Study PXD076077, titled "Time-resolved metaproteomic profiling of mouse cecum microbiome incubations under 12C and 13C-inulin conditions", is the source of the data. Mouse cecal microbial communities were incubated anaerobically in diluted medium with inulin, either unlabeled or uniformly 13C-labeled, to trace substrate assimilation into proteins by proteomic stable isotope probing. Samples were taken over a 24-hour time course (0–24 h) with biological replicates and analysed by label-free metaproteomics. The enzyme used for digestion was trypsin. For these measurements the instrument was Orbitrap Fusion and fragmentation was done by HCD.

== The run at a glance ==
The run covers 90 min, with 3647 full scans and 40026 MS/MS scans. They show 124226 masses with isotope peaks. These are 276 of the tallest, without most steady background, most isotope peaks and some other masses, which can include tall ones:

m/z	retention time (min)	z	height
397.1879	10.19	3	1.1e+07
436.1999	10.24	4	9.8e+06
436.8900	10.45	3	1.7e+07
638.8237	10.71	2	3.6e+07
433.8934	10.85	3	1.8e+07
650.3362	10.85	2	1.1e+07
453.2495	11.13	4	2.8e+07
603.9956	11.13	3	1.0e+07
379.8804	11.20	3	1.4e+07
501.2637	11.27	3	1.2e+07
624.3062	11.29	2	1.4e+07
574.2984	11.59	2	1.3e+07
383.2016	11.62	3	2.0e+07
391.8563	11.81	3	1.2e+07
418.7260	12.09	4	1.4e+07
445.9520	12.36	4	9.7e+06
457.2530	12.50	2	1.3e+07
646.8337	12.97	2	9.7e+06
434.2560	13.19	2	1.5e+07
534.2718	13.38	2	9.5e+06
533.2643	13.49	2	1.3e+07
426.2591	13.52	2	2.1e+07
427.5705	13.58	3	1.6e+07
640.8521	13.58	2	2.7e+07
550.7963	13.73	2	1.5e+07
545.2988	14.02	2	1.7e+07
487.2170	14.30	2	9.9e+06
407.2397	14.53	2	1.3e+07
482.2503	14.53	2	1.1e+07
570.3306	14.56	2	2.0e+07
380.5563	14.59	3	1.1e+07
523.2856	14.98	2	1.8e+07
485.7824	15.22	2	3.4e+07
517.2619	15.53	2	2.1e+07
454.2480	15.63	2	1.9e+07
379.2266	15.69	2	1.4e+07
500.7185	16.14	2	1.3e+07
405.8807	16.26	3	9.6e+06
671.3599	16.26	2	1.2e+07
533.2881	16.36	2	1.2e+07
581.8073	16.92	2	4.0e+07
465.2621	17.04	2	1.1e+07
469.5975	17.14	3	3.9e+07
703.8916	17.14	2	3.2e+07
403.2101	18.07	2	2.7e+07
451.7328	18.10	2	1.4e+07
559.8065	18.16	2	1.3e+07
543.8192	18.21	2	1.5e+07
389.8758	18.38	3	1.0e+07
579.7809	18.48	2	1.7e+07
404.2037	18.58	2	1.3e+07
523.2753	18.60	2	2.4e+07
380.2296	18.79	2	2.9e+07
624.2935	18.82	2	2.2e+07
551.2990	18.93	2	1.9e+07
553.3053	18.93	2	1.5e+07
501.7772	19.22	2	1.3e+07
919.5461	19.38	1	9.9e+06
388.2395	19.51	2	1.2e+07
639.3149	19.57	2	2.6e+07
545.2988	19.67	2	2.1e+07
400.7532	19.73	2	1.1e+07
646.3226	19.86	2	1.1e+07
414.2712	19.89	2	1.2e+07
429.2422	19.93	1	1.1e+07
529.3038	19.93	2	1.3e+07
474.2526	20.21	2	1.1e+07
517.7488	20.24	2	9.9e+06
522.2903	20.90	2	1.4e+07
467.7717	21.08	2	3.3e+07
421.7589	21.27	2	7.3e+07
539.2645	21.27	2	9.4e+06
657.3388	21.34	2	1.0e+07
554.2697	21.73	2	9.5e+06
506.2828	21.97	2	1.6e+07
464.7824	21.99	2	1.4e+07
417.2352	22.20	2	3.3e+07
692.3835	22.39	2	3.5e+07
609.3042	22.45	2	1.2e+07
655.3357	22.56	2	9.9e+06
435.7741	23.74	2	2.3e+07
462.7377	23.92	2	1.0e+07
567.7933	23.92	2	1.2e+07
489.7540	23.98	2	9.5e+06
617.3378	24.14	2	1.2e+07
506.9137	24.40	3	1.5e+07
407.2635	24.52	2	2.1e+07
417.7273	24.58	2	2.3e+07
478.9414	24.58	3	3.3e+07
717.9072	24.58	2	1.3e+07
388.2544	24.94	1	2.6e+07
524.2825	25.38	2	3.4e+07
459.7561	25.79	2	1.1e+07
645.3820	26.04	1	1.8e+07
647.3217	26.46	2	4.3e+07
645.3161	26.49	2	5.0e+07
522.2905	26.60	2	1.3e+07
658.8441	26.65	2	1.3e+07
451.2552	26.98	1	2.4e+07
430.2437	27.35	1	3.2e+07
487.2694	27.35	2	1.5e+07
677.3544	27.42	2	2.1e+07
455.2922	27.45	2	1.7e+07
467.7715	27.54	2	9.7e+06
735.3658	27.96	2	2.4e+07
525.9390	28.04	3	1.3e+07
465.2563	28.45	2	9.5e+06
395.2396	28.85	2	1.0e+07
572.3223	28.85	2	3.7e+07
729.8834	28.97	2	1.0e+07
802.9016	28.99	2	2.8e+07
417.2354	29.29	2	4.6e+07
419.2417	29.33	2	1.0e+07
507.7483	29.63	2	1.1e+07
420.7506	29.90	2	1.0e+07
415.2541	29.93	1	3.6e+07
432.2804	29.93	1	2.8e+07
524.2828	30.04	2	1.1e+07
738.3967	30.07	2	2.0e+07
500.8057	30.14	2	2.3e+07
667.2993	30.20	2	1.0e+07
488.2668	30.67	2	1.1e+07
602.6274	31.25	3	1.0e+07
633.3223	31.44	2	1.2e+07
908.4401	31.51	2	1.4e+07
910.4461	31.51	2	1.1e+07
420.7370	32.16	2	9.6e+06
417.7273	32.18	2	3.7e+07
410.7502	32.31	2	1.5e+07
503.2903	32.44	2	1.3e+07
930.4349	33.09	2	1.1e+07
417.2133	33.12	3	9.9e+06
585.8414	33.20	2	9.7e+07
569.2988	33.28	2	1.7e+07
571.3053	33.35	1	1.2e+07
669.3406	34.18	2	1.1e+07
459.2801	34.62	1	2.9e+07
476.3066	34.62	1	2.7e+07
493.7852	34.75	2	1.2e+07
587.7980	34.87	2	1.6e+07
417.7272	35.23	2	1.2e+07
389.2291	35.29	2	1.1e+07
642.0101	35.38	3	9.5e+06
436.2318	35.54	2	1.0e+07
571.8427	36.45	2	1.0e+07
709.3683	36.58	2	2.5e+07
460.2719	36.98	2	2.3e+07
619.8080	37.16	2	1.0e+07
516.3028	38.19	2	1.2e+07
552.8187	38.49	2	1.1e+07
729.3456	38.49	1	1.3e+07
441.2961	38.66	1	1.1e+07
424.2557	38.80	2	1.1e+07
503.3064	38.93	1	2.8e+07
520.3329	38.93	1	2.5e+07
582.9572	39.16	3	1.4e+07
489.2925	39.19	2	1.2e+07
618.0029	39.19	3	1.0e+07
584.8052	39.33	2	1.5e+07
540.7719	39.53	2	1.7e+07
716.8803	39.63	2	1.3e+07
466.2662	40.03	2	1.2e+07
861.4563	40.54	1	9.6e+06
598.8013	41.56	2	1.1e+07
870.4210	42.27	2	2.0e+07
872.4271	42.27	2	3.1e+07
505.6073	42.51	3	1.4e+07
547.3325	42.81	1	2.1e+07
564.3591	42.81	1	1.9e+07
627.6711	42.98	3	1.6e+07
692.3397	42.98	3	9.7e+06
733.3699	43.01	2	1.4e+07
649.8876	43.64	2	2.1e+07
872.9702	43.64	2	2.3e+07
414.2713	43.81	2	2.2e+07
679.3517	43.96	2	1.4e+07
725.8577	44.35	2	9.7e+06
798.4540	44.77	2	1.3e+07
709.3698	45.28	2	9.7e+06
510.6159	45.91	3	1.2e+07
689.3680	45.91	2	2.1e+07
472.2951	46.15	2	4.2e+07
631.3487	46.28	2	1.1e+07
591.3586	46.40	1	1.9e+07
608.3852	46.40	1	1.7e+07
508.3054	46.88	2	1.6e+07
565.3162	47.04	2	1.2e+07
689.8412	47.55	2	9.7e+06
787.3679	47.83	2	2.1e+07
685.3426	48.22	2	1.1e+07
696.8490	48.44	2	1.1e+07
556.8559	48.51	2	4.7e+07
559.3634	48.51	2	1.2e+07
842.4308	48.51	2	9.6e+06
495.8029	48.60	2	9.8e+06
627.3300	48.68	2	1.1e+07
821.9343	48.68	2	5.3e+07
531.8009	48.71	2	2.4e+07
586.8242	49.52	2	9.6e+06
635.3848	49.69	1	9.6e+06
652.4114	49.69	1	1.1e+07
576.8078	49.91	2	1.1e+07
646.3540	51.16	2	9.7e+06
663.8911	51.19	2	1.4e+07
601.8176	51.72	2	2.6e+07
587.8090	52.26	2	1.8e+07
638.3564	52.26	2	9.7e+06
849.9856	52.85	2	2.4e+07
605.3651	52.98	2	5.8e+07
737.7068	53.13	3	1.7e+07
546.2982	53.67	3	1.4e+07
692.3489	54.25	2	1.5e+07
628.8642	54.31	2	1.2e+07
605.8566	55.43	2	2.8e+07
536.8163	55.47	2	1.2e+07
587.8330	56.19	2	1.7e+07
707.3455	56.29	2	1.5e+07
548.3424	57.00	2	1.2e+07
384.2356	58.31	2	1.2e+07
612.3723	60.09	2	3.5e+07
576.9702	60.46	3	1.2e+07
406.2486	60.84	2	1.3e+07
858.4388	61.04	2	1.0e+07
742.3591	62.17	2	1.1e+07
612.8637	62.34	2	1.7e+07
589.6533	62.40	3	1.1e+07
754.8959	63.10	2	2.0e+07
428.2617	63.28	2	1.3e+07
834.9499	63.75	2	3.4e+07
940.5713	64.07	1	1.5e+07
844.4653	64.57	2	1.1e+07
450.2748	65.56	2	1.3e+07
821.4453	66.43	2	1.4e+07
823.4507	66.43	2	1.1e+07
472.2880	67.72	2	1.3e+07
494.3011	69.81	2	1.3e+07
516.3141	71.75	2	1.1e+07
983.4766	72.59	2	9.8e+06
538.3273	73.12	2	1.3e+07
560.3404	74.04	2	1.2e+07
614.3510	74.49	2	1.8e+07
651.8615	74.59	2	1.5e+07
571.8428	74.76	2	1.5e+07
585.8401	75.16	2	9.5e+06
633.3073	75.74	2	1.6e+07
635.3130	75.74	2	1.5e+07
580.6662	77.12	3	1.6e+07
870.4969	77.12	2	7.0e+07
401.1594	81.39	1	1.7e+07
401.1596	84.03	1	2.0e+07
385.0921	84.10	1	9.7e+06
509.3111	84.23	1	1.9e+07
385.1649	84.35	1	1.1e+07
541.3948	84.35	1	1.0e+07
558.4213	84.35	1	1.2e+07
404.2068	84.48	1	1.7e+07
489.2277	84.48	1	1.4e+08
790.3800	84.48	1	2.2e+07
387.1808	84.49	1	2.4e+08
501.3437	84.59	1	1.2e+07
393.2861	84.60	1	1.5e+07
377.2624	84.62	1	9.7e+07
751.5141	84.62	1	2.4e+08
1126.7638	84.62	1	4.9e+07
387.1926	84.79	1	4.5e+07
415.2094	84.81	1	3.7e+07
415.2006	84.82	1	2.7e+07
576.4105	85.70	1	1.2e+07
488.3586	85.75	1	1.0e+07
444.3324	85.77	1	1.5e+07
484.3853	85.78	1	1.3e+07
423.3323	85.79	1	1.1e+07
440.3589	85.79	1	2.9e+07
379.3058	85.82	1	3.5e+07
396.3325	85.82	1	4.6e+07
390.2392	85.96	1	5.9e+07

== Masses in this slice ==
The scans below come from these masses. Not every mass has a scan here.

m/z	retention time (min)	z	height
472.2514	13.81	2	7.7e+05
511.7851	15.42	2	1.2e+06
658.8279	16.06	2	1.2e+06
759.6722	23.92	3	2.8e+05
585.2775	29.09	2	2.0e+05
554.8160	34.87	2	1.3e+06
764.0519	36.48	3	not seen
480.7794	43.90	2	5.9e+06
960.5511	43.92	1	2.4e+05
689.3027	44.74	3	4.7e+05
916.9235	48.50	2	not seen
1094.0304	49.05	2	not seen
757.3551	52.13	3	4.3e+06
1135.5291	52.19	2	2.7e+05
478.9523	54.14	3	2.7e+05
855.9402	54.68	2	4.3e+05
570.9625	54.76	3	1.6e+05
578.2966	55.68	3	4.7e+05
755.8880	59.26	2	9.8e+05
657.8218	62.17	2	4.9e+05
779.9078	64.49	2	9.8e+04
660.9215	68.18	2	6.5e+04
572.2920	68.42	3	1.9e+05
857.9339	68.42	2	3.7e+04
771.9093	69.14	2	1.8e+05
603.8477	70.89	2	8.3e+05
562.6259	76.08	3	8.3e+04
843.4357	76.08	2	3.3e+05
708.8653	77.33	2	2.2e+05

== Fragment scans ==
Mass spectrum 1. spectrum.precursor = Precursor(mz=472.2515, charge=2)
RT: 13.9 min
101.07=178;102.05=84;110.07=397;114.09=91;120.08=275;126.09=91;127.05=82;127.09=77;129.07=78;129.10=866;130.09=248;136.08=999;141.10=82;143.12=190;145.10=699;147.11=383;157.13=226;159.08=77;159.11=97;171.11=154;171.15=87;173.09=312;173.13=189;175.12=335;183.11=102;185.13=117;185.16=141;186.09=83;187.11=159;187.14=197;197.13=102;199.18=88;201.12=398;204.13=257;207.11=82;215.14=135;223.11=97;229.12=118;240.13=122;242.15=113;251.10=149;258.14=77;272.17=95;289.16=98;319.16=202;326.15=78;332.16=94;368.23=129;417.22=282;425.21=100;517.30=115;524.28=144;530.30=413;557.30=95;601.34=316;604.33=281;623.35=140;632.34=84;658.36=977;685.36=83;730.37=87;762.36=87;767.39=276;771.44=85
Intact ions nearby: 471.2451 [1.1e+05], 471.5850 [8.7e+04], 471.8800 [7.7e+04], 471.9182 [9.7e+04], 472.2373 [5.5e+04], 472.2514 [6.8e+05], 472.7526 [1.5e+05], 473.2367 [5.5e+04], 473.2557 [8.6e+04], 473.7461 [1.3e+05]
Peak labels: 175.12 [y1], 289.16 [y2], 417.22 [y3], 530.30 [y4], 601.34 [y5], 658.36 [y6], 771.44 [y7], 258.14 [a3], 101.07 [immonium Q]
What it could be:
1) GDLGAIQNR - secure, 99%

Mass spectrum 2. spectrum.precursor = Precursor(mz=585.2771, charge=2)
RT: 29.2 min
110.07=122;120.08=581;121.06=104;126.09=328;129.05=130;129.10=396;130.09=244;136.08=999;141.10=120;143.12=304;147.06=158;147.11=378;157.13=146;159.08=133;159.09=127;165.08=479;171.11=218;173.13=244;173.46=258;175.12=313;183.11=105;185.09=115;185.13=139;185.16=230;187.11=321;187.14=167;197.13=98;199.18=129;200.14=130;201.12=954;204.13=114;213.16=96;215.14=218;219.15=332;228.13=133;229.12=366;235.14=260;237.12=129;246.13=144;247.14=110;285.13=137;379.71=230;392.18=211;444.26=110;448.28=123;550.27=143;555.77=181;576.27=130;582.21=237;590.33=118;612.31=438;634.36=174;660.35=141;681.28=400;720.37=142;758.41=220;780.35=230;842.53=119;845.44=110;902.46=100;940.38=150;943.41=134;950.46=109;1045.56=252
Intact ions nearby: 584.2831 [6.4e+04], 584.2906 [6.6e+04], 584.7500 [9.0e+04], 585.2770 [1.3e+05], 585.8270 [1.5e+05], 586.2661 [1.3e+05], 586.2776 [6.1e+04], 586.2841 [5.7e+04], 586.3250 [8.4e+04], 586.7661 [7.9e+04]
Peak labels: 147.11 [y1], 448.28 [y4], 634.36 [y5], 129.10 [y1-H2O], 130.09 [y1-NH3], 576.27 [prec-H2O++], 136.08 [immonium Y], 159.09 [immonium W]
What it could be:
1) QDEYWTTVK - probable, 90%

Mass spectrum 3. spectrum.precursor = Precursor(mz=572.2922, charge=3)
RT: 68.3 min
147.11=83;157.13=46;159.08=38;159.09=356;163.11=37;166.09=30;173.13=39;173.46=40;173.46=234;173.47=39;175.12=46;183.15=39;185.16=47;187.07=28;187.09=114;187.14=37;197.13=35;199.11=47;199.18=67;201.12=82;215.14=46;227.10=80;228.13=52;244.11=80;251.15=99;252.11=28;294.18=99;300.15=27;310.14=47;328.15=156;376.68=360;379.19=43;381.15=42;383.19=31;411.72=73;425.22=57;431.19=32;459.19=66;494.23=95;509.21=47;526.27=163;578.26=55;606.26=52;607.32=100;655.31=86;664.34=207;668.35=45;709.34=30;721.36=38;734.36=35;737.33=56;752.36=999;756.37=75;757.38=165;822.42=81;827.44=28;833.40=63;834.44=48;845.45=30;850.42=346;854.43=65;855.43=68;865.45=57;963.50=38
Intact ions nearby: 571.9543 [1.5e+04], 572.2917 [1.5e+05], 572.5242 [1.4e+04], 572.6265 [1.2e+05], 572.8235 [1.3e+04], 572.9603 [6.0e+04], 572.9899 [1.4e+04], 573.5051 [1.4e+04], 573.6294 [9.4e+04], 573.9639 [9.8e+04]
Peak labels: 147.11 [y1], 294.18 [y2], 425.22 [y3], 526.27 [y4], 655.31 [y5], 752.36 [y6], 376.68 [y6++], 865.45 [y7], 251.15 [b2], 494.23 [b4], 607.32 [b5], 664.34 [b6], 850.42 [b7], 963.50 [b8], 734.36 [y6-H2O], 833.40 [b7-NH3], 822.42 [a7], 199.11 [int PE-CO], 227.10 [int PE], 244.11 [int GW], 252.11 [int HN], 300.15 [int ELG], 310.14 [int PET-H2O], 328.15 [int PET], 381.15 [int HNE], 459.19 [int PETM], 606.26 [int PETMF], 159.09 [immonium W]
What it could be:
1) IHNELGWLPETMFK - secure, 99%

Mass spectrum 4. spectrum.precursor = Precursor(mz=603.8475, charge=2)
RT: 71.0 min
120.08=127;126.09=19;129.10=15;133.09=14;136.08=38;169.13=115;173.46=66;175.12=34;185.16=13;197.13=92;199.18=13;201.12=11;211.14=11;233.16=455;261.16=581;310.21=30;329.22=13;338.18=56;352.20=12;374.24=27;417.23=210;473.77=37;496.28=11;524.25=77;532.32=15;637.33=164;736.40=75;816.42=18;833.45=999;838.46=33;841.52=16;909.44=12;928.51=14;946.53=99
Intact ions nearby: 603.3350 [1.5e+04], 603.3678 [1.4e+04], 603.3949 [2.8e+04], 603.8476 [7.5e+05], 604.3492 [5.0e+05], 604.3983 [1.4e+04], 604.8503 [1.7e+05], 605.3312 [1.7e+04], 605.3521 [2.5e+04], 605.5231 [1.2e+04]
Peak labels: 175.12 [y1], 338.18 [y2], 524.25 [y4], 637.33 [y5], 736.40 [y6], 833.45 [y7], 417.23 [y7++], 946.53 [y8], 473.77 [y8++], 261.16 [b2], 374.24 [b3], 816.42 [y7-NH3], 233.16 [a2], 169.13 [int PV-CO], 197.13 [int PV], 211.14 [int IP], 310.21 [int IPV], 496.28 [int PVIGE], 120.08 [immonium F], 136.08 [immonium Y]
What it could be:
1) FLIPVIGEYR - probable, 95%

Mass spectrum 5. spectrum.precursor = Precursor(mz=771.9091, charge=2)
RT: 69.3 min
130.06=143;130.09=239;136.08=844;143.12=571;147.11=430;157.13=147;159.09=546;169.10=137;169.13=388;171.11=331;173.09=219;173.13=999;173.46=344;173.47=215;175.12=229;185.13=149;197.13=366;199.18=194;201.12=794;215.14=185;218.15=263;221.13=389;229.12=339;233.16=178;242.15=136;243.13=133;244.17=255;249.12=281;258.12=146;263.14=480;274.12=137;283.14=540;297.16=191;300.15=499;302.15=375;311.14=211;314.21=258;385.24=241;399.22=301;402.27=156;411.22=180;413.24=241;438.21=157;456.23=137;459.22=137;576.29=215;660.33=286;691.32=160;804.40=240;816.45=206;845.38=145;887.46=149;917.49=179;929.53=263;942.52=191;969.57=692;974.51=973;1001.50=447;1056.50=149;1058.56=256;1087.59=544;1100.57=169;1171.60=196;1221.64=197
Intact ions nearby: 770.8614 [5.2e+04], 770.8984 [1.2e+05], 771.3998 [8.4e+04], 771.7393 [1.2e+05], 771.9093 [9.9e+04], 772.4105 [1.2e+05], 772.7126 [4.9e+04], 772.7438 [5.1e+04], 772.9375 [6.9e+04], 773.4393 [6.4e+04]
Peak labels: 175.12 [y1], 576.29 [y5], 691.32 [y6], 804.40 [y7], 917.49 [y8], 974.51 [y9], 1087.59 [y10], 456.23 [b5], 438.21 [b5-H2O]
What it could be:
1) MGAPVIGLIDC[+57.0215]AGIR - probable, 90%

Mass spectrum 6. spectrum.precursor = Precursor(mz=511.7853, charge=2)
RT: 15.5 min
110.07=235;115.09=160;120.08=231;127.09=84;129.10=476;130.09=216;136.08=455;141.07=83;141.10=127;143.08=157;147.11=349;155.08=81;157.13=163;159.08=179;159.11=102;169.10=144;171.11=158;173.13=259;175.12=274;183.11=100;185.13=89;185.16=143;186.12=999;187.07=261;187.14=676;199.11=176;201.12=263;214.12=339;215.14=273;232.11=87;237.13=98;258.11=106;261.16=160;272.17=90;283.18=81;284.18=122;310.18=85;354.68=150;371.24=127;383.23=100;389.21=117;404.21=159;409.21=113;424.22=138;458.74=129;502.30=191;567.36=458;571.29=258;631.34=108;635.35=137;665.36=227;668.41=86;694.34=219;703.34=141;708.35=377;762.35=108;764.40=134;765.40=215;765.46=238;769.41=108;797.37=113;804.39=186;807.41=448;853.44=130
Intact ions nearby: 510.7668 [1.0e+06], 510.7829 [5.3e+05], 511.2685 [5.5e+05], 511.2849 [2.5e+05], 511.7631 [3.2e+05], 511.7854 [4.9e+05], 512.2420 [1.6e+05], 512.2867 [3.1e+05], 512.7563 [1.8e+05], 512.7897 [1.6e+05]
Peak labels: 175.12 [y1], 371.24 [y3], 567.36 [y5], 284.18 [y5++], 668.41 [y6], 765.46 [y7], 383.23 [y7++], 187.07 [b2], 258.11 [b3], 159.08 [a2]
What it could be:
1) GEAPTPVPVR - secure, 99%

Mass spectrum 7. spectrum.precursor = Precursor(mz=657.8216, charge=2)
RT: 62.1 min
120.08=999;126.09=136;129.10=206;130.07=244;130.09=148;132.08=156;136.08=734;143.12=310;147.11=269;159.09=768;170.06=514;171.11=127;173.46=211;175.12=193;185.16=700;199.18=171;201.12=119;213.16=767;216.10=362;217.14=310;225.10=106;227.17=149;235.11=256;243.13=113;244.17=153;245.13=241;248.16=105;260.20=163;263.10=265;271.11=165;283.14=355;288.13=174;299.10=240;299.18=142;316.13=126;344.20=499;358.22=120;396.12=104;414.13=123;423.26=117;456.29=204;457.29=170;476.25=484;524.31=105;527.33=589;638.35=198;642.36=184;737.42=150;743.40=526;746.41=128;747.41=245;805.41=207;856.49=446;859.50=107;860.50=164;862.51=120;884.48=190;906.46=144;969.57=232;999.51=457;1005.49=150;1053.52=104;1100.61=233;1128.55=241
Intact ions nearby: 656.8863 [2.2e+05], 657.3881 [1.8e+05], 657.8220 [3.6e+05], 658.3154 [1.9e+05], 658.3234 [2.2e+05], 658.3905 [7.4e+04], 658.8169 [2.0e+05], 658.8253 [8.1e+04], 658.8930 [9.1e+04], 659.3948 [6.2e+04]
Peak labels: 147.11 [y1], 260.20 [y2], 423.26 [y3], 884.48 [y7], 999.51 [y8], 1128.55 [y9], 316.13 [b2], 129.10 [y1-H2O], 130.09 [y1-NH3], 288.13 [a2], 120.08 [immonium F], 136.08 [immonium Y], 159.09 [immonium W]
What it could be:
1) WEDNFLSYLK - secure, 98%
Likely interfering peptide: LVMLLTDAPAIR [z=2] - 175.12 [y1], 213.16 [b2], 344.20 [b3], 456.29 [y4], 457.29 [b4], 527.33 [y5], 642.36 [y6], 743.40 [y7], 856.49 [y8], 969.57 [y9], 1100.61 [y10]

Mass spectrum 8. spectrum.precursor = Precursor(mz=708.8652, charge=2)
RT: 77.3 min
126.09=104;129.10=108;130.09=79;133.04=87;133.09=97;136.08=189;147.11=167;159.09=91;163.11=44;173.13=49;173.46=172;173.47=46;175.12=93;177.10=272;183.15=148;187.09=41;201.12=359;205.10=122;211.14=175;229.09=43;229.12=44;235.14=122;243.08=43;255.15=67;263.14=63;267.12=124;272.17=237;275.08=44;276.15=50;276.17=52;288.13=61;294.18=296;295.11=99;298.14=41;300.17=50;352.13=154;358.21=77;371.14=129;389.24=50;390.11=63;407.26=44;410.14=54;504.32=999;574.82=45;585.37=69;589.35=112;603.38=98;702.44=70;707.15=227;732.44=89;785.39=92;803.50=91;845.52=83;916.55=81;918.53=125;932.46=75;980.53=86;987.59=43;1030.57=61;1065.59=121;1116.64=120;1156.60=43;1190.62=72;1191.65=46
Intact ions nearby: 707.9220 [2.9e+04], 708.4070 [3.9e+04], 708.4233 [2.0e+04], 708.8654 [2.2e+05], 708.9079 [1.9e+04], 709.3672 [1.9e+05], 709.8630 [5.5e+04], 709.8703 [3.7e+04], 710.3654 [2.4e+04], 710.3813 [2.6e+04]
Peak labels: 147.11 [y1], 294.18 [y2], 407.26 [y3], 504.32 [y4], 603.38 [y5], 803.50 [y7], 918.53 [y8], 1065.59 [y9], 205.10 [b2], 352.13 [b3], 129.10 [y1-H2O], 130.09 [y1-NH3], 276.17 [y2-H2O], 187.09 [b2-H2O], 288.13 [b3-CH4SO], 177.10 [a2], 358.21 [int PLF], 410.14 [int M[+15.9949]FD]
What it could be:
1) GFM[+15.9949]FDSLVPLFK - secure, 99%

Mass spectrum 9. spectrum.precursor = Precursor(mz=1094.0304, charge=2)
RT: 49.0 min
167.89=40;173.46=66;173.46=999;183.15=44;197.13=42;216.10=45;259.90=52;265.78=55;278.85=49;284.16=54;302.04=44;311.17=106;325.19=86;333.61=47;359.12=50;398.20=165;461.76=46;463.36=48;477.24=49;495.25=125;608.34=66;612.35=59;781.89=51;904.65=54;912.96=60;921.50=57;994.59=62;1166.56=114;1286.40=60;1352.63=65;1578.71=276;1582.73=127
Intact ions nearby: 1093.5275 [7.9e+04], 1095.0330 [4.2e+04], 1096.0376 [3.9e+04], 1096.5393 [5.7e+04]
Peak labels: 1166.56 [y10], 1352.63 [y12], 1578.71 [y14], 284.16 [b3], 398.20 [b4], 495.25 [b5], 608.34 [b6], 477.24 [b5-H2O], 311.17 [int PVN], 325.19 [int NPI]
What it could be:
1) SPVNPIPEGEPVDEDYSTIK selected as M+1 - probable, 90%

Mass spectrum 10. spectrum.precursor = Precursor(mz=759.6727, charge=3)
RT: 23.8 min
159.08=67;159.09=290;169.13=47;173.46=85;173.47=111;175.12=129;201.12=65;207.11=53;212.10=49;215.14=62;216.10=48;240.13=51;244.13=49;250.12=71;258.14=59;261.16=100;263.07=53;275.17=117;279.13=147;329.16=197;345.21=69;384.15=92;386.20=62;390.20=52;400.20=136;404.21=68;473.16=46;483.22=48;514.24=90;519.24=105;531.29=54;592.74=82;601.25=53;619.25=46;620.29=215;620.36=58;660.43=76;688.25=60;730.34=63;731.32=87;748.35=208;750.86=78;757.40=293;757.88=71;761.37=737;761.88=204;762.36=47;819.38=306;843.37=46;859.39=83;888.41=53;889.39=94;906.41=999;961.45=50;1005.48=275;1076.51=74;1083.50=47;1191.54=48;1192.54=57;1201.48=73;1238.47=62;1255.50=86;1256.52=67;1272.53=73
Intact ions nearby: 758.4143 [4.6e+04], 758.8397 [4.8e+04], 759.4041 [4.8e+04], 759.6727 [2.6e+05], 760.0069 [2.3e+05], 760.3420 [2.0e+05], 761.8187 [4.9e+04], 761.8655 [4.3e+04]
Peak labels: 275.17 [y2], 404.21 [y3], 519.24 [y4], 620.29 [y5], 748.35 [y6], 819.38 [y7], 906.41 [y8], 1005.48 [y9], 1076.51 [y10], 1191.54 [y11], 329.16 [b3], 400.20 [b4], 514.24 [b5], 843.37 [b8], 1201.48 [b11], 1272.53 [b12], 258.14 [y2-NH3], 386.20 [y3-H2O], 730.34 [y6-H2O], 731.32 [y6-NH3], 888.41 [y8-H2O], 889.39 [y8-NH3], 1255.50 [b12-NH3], 159.08 [int SA], 216.10 [int NT], 473.16 [int NEND], 159.09 [immonium W], 1192.54 [y11 isotope]
What it could be:
1) AAWANTNNENDAVSAQTDEQK - secure, 99%

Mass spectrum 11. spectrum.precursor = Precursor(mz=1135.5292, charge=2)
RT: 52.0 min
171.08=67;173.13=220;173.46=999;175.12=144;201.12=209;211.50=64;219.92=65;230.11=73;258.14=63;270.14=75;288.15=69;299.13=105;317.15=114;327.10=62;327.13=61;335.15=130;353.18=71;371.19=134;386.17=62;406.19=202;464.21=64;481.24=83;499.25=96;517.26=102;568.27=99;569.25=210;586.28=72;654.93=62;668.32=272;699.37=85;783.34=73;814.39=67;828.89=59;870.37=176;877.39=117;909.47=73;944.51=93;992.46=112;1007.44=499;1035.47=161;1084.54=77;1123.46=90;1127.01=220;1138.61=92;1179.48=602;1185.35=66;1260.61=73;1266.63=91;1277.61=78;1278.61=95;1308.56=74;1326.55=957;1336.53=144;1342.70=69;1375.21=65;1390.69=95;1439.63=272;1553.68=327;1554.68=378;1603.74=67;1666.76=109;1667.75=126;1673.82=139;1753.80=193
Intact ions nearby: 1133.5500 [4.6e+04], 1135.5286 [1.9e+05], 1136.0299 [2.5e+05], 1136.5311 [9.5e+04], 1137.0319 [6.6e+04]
Peak labels: 175.12 [y1], 335.15 [y2], 406.19 [y3], 569.25 [y4], 668.32 [y5], 783.34 [y6], 870.37 [y7], 1007.44 [y8], 1179.48 [y10], 1326.55 [y11], 1439.63 [y12], 1553.68 [y13], 1666.76 [y14], 1753.80 [y15], 877.39 [y15++], 1035.47 [y18++], 201.12 [b2], 288.15 [b3], 517.26 [b5], 944.51 [b9], 270.14 [b3-H2O], 371.19 [b4-H2O], 499.25 [b5-H2O], 586.28 [b6-H2O], 699.37 [b7-H2O], 814.39 [b8-NH3], 173.13 [a2], 1127.01 [prec-NH3++], 230.11 [int TQ], 299.13 [int STQ-H2O], 317.15 [int STQ], 1554.68 [y13 isotope], 1667.75 [y14 isotope]
What it could be:
1) TVSTQSLNIFGDHSDVYAC[+57.0215]R - secure, 99%

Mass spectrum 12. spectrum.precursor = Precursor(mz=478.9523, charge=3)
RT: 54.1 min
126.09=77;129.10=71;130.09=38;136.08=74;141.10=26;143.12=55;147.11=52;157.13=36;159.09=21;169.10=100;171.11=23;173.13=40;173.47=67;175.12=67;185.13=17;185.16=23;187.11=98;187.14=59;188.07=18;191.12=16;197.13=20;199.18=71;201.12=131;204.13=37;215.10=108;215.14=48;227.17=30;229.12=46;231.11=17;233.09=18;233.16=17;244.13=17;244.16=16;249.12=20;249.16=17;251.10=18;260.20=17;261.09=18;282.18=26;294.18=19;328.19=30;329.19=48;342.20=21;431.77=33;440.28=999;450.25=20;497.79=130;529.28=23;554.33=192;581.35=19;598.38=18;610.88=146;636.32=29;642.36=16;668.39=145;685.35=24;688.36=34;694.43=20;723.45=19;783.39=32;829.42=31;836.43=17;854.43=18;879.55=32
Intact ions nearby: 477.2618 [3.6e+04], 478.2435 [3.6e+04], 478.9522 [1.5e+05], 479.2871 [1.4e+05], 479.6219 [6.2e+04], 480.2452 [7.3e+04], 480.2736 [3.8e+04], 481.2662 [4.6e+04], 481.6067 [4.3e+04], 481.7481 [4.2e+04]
Peak labels: 175.12 [y1], 329.19 [y3], 598.38 [y5], 879.55 [y8], 440.28 [y8++], 497.79 [y9++], 554.33 [y10++], 610.88 [y11++], 668.39 [y12++], 215.10 [b2], 328.19 [b3], 581.35 [y5-NH3], 694.43 [y6-NH3], 431.77 [y8-NH3++], 187.11 [a2], 141.10 [int PA-CO], 157.13 [int AI-CO], 169.10 [int PA], 185.13 [int AI], 199.18 [int IL-CO], 201.12 [int DI-CO], 227.17 [int IL], 229.12 [int DI], 282.18 [int PAI], 342.20 [int DIL]
What it could be:
1) VDILDPAILRPGR - secure, 99%

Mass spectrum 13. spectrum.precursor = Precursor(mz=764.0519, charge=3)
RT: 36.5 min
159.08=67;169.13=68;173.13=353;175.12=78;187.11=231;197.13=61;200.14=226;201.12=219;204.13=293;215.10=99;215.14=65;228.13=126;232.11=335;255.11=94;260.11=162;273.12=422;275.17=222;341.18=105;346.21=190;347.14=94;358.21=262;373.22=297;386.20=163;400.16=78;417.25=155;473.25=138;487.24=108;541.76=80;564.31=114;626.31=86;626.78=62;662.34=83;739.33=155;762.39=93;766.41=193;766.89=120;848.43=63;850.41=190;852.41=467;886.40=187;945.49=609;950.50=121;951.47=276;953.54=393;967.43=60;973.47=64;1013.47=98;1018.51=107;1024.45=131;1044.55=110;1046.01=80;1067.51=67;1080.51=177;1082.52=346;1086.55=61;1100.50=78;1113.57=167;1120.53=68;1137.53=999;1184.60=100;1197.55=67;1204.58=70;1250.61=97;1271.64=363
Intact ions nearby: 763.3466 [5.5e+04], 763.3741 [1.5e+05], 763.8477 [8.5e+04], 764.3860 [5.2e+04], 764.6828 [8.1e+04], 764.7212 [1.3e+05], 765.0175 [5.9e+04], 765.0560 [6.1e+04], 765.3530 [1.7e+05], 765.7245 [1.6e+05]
Peak labels: 848.43 [y8], 945.49 [y9], 473.25 [y9++], 1044.55 [y10], 1204.58 [y11], 201.12 [b2], 973.47 [b10], 487.24 [b10++], 951.47 [y18-NH3++], 173.13 [a2], 341.18 [int VPSG]
What it could be:
1) TVGNSKPAAM[+15.9949]IC[+57.0215]VPSGVTEVEK - probable, 90%
Likely interfering peptide: TLHPDNM[+15.9949]AAGPASYGMTDTLGR [z=3] - 175.12 [y1], 215.14 [b2], 662.34 [y6], 850.41 [y8], 967.43 [b9], 1013.47 [y9], 1024.45 [b10], 1100.50 [y10]

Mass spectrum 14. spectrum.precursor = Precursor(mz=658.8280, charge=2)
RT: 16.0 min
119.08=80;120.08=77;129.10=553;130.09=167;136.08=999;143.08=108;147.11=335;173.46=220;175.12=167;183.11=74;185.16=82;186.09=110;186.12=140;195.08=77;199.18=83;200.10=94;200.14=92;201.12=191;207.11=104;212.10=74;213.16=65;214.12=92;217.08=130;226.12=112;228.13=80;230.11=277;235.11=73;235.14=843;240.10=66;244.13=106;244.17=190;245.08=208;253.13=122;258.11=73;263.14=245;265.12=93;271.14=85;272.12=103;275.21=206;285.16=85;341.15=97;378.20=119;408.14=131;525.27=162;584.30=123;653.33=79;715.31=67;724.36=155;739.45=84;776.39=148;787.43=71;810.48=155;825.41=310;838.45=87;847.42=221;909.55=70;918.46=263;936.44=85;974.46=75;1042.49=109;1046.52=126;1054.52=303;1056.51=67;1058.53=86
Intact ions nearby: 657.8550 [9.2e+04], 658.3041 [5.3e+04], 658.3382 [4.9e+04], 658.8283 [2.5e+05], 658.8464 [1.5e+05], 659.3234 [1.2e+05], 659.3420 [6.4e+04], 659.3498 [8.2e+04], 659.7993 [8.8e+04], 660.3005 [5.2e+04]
Peak labels: 147.11 [y1], 378.20 [y4], 525.27 [y5], 653.33 [y6], 724.36 [y7], 825.41 [y8], 1054.52 [y10], 263.14 [b2], 129.10 [y1-H2O], 130.09 [y1-NH3], 936.44 [y9-NH3], 235.14 [a2], 120.08 [immonium F], 136.08 [immonium Y]
What it could be:
1) YVTQTAQFGSSK - secure, 99%

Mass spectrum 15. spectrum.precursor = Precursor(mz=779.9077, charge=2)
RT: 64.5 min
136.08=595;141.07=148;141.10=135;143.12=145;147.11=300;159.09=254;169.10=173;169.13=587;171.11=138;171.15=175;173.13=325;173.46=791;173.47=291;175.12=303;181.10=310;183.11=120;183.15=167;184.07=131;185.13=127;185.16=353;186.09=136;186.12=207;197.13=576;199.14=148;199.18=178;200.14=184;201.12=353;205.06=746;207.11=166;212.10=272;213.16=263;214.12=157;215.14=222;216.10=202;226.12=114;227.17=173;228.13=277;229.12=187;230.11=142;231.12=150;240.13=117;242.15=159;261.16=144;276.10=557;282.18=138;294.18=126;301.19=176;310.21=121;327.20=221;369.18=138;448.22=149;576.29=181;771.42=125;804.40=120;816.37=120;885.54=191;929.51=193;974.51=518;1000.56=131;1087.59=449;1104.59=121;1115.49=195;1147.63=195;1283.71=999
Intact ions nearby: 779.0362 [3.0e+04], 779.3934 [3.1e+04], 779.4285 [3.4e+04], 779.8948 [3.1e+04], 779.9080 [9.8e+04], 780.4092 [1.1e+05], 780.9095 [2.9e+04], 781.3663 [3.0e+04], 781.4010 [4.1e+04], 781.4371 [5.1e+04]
Against scan 5, the neutral mass is about 16.00 Da heavier. Recurring here: scan 5's y1, y5, y7, y9 and y10.
Peak labels: 175.12 [y1], 576.29 [y5], 804.40 [y7], 974.51 [y9], 1087.59 [y10], 1283.71 [y12], 205.06 [b2], 276.10 [b3], 141.07 [b2-CH4SO], 212.10 [b3-CH4SO], 226.12 [int GAP], 242.15 [int AGI], 310.21 [int PVI]
What it could be:
1) M[+15.9949]GAPVIGLIDC[+57.0215]AGIR - secure, 98%

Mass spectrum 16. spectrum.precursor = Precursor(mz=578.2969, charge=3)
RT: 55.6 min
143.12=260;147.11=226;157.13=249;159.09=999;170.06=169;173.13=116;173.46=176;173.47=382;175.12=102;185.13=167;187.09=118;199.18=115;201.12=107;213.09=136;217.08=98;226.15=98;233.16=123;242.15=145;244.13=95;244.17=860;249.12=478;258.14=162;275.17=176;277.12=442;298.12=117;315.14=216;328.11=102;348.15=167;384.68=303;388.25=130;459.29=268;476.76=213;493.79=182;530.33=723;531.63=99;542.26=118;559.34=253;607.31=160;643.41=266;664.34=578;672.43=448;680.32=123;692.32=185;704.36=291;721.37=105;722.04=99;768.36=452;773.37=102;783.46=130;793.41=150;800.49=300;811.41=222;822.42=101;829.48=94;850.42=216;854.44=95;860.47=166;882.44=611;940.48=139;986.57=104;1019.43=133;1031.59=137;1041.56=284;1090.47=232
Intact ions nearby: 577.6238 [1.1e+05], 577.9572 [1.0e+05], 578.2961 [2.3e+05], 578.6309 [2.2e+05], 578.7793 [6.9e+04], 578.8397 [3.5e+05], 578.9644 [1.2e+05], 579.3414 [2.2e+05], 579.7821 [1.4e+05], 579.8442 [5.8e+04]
Peak labels: 147.11 [y1], 542.26 [y4], 768.36 [y6], 384.68 [y6++], 607.31 [b5], 664.34 [b6], 850.42 [b7], 704.36 [y6-CH4SO], 822.42 [a7], 159.09 [immonium W]
What it could be:
1) IHNELGWLPETM[+15.9949]FK selected as M+2 - outside chance, 35%

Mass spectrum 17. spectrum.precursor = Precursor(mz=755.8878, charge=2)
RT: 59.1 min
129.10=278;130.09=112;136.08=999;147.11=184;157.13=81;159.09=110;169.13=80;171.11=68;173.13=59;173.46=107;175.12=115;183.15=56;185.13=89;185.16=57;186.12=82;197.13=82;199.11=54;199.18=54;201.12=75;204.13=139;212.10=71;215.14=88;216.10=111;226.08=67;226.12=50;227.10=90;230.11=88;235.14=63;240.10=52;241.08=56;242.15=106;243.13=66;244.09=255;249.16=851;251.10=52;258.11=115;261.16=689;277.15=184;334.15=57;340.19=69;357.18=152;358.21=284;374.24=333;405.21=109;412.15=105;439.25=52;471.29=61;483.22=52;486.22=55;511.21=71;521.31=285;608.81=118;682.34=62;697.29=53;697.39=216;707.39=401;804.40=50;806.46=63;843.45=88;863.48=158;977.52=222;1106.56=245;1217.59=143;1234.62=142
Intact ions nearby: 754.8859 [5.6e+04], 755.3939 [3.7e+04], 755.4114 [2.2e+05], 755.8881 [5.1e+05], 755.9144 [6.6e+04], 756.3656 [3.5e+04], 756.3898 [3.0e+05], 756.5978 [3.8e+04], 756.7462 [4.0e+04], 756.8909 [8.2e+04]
Peak labels: 147.11 [y1], 204.13 [y2], 261.16 [y3], 374.24 [y4], 521.31 [y5], 707.39 [y6], 806.46 [y7], 863.48 [y8], 977.52 [y9], 1106.56 [y10], 1234.62 [y11], 277.15 [b2], 405.21 [b3], 129.10 [y1-H2O], 130.09 [y1-NH3], 186.12 [y2-H2O], 1217.59 [y11-NH3], 249.16 [a2], 171.11 [int IG], 216.10 [int Q[+0.9840]N-CO], 230.11 [int QQ[+0.9840]-CO], 242.15 [int LQ], 244.09 [int Q[+0.9840]N], 258.11 [int QQ[+0.9840]], 334.15 [int WF], 136.08 [immonium Y], 159.09 [immonium W]
What it could be:
1) YLQQ[+0.9840]NGVWFIGGK - probable, 95%

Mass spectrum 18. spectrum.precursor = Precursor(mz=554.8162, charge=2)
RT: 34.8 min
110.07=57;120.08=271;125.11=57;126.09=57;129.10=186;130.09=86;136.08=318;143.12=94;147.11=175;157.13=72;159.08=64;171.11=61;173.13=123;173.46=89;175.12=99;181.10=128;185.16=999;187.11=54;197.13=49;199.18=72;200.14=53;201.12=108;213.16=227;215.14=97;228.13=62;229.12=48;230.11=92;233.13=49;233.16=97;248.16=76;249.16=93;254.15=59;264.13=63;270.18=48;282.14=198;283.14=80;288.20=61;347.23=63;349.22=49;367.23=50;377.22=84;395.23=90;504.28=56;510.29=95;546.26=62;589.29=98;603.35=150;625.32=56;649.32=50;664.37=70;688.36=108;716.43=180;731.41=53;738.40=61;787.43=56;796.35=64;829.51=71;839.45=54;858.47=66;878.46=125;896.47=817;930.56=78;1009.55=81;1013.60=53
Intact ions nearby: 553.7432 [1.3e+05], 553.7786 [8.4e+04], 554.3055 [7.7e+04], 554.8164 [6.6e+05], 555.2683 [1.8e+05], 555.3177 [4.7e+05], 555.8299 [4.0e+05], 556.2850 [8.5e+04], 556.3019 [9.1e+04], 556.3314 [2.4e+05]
Peak labels: 147.11 [y1], 248.16 [y2], 347.23 [y3], 510.29 [y4], 625.32 [y5], 738.40 [y6], 839.45 [y7], 896.47 [y8], 1009.55 [y9], 213.16 [b2], 270.18 [b3], 129.10 [y1-H2O], 130.09 [y1-NH3], 878.46 [y8-H2O], 185.16 [a2], 143.12 [int IG-CO], 159.08 [int GT], 171.11 [int IG], 173.13 [int VT-CO], 197.13 [int TL-H2O], 201.12 [int VT], 215.14 [int TL], 229.12 [int LD], 136.08 [immonium Y]
What it could be:
1) VIGTLDYVTK - secure, 99%

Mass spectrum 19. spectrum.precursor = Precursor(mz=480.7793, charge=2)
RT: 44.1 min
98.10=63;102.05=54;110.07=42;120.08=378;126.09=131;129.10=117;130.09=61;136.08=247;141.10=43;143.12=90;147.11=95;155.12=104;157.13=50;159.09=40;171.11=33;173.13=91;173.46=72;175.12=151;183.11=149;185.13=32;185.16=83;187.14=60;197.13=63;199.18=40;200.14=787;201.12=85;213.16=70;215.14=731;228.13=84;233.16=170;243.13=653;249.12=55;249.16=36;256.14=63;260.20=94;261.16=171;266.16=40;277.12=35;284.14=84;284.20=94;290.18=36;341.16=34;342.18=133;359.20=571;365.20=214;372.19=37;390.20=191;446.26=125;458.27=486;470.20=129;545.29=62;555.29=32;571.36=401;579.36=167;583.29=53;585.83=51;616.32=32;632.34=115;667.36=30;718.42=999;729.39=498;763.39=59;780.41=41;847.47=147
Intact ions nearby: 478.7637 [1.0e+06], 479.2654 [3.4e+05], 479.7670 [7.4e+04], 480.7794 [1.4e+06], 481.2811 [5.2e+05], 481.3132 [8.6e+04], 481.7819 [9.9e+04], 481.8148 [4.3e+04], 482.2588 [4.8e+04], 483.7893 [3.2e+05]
Peak labels: 175.12 [y1], 359.20 [y3], 458.27 [y4], 571.36 [y5], 718.42 [y6], 847.47 [y7], 243.13 [b2], 390.20 [b3], 342.18 [y3-NH3], 372.19 [b3-H2O], 215.14 [a2], 185.16 [int LV-CO], 197.13 [int VP], 213.16 [int LV], 233.16 [int FL-CO], 249.12 [int EF-CO], 261.16 [int FL], 277.12 [int EF], 102.05 [immonium E], 120.08 [immonium F]
What it could be:
1) LEFLVPSR - secure, 99%

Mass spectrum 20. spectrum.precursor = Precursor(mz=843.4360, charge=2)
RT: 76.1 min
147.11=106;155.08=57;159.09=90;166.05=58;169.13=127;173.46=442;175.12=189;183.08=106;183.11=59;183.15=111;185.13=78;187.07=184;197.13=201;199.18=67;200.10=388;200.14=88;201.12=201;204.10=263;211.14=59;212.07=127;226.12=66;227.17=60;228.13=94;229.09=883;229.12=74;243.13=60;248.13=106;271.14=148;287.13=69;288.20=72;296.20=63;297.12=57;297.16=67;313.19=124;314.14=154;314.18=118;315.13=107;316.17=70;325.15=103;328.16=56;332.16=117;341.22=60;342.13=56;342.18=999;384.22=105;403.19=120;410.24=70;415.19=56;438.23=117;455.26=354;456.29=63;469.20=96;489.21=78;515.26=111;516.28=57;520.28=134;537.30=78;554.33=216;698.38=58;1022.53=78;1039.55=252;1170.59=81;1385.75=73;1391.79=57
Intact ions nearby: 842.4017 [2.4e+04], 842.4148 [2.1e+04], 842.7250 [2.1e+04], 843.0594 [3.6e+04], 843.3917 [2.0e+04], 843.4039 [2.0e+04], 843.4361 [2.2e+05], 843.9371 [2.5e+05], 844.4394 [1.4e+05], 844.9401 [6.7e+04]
Peak labels: 204.10 [y2], 332.16 [y3], 403.19 [y4], 516.28 [y5], 229.09 [b2], 342.18 [b3], 455.26 [b4], 554.33 [b5], 1039.55 [b10], 1170.59 [b11], 187.07 [y2-NH3], 314.14 [y3-H2O], 315.13 [y3-NH3], 212.07 [b2-NH3], 325.15 [b3-NH3], 438.23 [b4-NH3], 537.30 [b5-NH3], 1022.53 [b10-NH3], 314.18 [a3], 185.13 [int LA], 199.18 [int IL-CO], 200.10 [int QA], 200.14 [int NI-CO], 227.17 [int IL], 228.13 [int NI], 271.14 [int AQA], 287.13 [int QAS], 313.19 [int LAQ], 316.17 [int AML], 341.22 [int NIL], 384.22 [int LAQA], 415.19 [int QASQ]
What it could be:
1) NNILVQASQAMLAQAN - secure, 99%

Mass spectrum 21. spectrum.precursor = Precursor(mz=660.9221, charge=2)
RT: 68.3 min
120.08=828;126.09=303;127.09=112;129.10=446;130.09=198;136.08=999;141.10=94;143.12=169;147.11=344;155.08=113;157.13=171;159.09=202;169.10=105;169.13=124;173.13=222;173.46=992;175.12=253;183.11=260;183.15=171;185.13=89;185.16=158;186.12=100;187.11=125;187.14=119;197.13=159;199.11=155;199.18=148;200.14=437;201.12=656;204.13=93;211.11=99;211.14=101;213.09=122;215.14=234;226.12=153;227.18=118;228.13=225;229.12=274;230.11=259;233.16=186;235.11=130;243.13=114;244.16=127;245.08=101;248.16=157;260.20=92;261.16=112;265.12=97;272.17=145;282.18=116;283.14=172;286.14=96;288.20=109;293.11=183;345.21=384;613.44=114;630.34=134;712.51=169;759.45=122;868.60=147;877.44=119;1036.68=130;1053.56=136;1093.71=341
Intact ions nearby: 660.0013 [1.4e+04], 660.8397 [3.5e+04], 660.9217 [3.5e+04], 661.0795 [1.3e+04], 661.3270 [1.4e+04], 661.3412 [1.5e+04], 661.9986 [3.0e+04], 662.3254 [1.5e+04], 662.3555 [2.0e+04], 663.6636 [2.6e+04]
Peak labels: 175.12 [y1], 288.20 [y2], 613.44 [y5], 712.51 [y6], 868.60 [y8], 1036.68 [y10], 1093.71 [y11], 228.13 [b2], 211.11 [b2-NH3], 200.14 [a2]
What it could be:
1) NIGPAGVVIVIIR - probable, 90%

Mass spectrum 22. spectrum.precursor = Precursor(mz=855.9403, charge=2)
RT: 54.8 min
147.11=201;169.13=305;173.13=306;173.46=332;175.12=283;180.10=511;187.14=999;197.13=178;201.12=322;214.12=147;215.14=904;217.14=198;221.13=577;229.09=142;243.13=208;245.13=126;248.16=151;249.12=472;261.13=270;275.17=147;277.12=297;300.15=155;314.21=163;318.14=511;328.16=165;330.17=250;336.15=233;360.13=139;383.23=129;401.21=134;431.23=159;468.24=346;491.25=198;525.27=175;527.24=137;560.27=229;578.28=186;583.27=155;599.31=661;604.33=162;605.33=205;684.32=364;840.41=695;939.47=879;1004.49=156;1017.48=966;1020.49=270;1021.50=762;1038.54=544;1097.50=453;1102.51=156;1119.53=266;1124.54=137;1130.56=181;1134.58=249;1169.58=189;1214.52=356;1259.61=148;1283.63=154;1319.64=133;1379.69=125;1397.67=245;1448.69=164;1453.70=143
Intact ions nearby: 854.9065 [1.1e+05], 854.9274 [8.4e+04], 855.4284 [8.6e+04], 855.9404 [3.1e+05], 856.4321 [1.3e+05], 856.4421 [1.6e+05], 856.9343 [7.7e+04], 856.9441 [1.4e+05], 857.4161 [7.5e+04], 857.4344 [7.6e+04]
Peak labels: 147.11 [y1], 275.17 [y2], 491.25 [y4], 1017.48 [y9], 1130.56 [y10], 1259.61 [y11], 249.12 [b2], 336.15 [b3], 578.28 [b5], 1004.49 [b9], 318.14 [b3-H2O], 431.23 [b4-H2O], 560.27 [b5-H2O], 221.13 [a2], 330.17 [int SIE], 527.24 [int PTDNV]
What it could be:
1) TFSIEIPTDNVTDQK selected as M+3 - probable, 90%

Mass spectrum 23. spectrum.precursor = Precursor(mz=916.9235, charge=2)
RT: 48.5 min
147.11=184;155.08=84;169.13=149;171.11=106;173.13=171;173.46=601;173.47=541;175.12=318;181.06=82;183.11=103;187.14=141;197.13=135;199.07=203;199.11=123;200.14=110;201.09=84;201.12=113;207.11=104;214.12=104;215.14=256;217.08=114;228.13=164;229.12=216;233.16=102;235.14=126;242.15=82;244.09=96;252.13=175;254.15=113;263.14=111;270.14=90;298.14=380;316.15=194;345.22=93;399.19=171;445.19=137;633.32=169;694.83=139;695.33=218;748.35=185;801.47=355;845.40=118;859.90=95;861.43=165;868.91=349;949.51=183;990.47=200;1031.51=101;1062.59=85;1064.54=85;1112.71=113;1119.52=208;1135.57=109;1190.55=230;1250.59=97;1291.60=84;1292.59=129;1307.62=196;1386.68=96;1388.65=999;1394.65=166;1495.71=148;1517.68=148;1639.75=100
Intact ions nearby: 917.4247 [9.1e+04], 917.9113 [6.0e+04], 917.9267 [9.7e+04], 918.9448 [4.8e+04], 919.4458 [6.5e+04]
Peak labels: 175.12 [y1], 633.32 [y5], 748.35 [y6], 861.43 [y7], 990.47 [y8], 1119.52 [y9], 1190.55 [y10], 1291.60 [y11], 1388.65 [y12], 694.83 [y12++], 1517.68 [y13], 217.08 [b2], 316.15 [b3], 445.19 [b4], 199.07 [b2-H2O], 298.14 [b3-H2O], 252.13 [int PTA-H2O], 270.14 [int PTA], 399.19 [int EPTA], 695.33 [y12++ isotope], 1292.59 [y11 isotope]
What it could be:
1) ESVEPTAEEIDSEIER - secure, 99%

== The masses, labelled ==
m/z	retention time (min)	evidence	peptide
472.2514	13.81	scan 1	GDLGAIQNR
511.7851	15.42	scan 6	GEAPTPVPVR
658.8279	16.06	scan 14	YVTQTAQFGSSK
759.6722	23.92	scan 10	AAWANTNNENDAVSAQTDEQK
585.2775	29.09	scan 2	QDEYWTTVK
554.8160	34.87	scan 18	VIGTLDYVTK
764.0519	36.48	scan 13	TVGNSKPAAM[+15.9949]IC[+57.0215]VPSGVTEVEK
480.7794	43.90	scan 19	LEFLVPSR
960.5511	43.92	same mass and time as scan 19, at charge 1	LEFLVPSR
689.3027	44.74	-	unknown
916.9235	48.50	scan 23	ESVEPTAEEIDSEIER
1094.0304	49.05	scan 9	SPVNPIPEGEPVDEDYSTIK selected as M+1
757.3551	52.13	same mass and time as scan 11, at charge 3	TVSTQSLNIFGDHSDVYAC[+57.0215]R
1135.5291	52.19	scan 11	TVSTQSLNIFGDHSDVYAC[+57.0215]R
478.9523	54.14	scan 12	VDILDPAILRPGR
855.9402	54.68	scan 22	TFSIEIPTDNVTDQK selected as M+3
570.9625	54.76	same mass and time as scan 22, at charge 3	TFSIEIPTDNVTDQK selected as M+3
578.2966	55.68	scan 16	IHNELGWLPETM[+15.9949]FK selected as M+2 (only a guess)
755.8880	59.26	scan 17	YLQQ[+0.9840]NGVWFIGGK
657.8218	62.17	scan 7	WEDNFLSYLK
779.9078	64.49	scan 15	M[+15.9949]GAPVIGLIDC[+57.0215]AGIR
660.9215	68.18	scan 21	NIGPAGVVIVIIR
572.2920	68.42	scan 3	IHNELGWLPETMFK
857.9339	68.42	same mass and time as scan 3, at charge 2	IHNELGWLPETMFK
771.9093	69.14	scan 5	MGAPVIGLIDC[+57.0215]AGIR
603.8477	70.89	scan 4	FLIPVIGEYR
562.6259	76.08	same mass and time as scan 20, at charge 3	NNILVQASQAMLAQAN
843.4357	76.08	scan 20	NNILVQASQAMLAQAN
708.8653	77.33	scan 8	GFM[+15.9949]FDSLVPLFK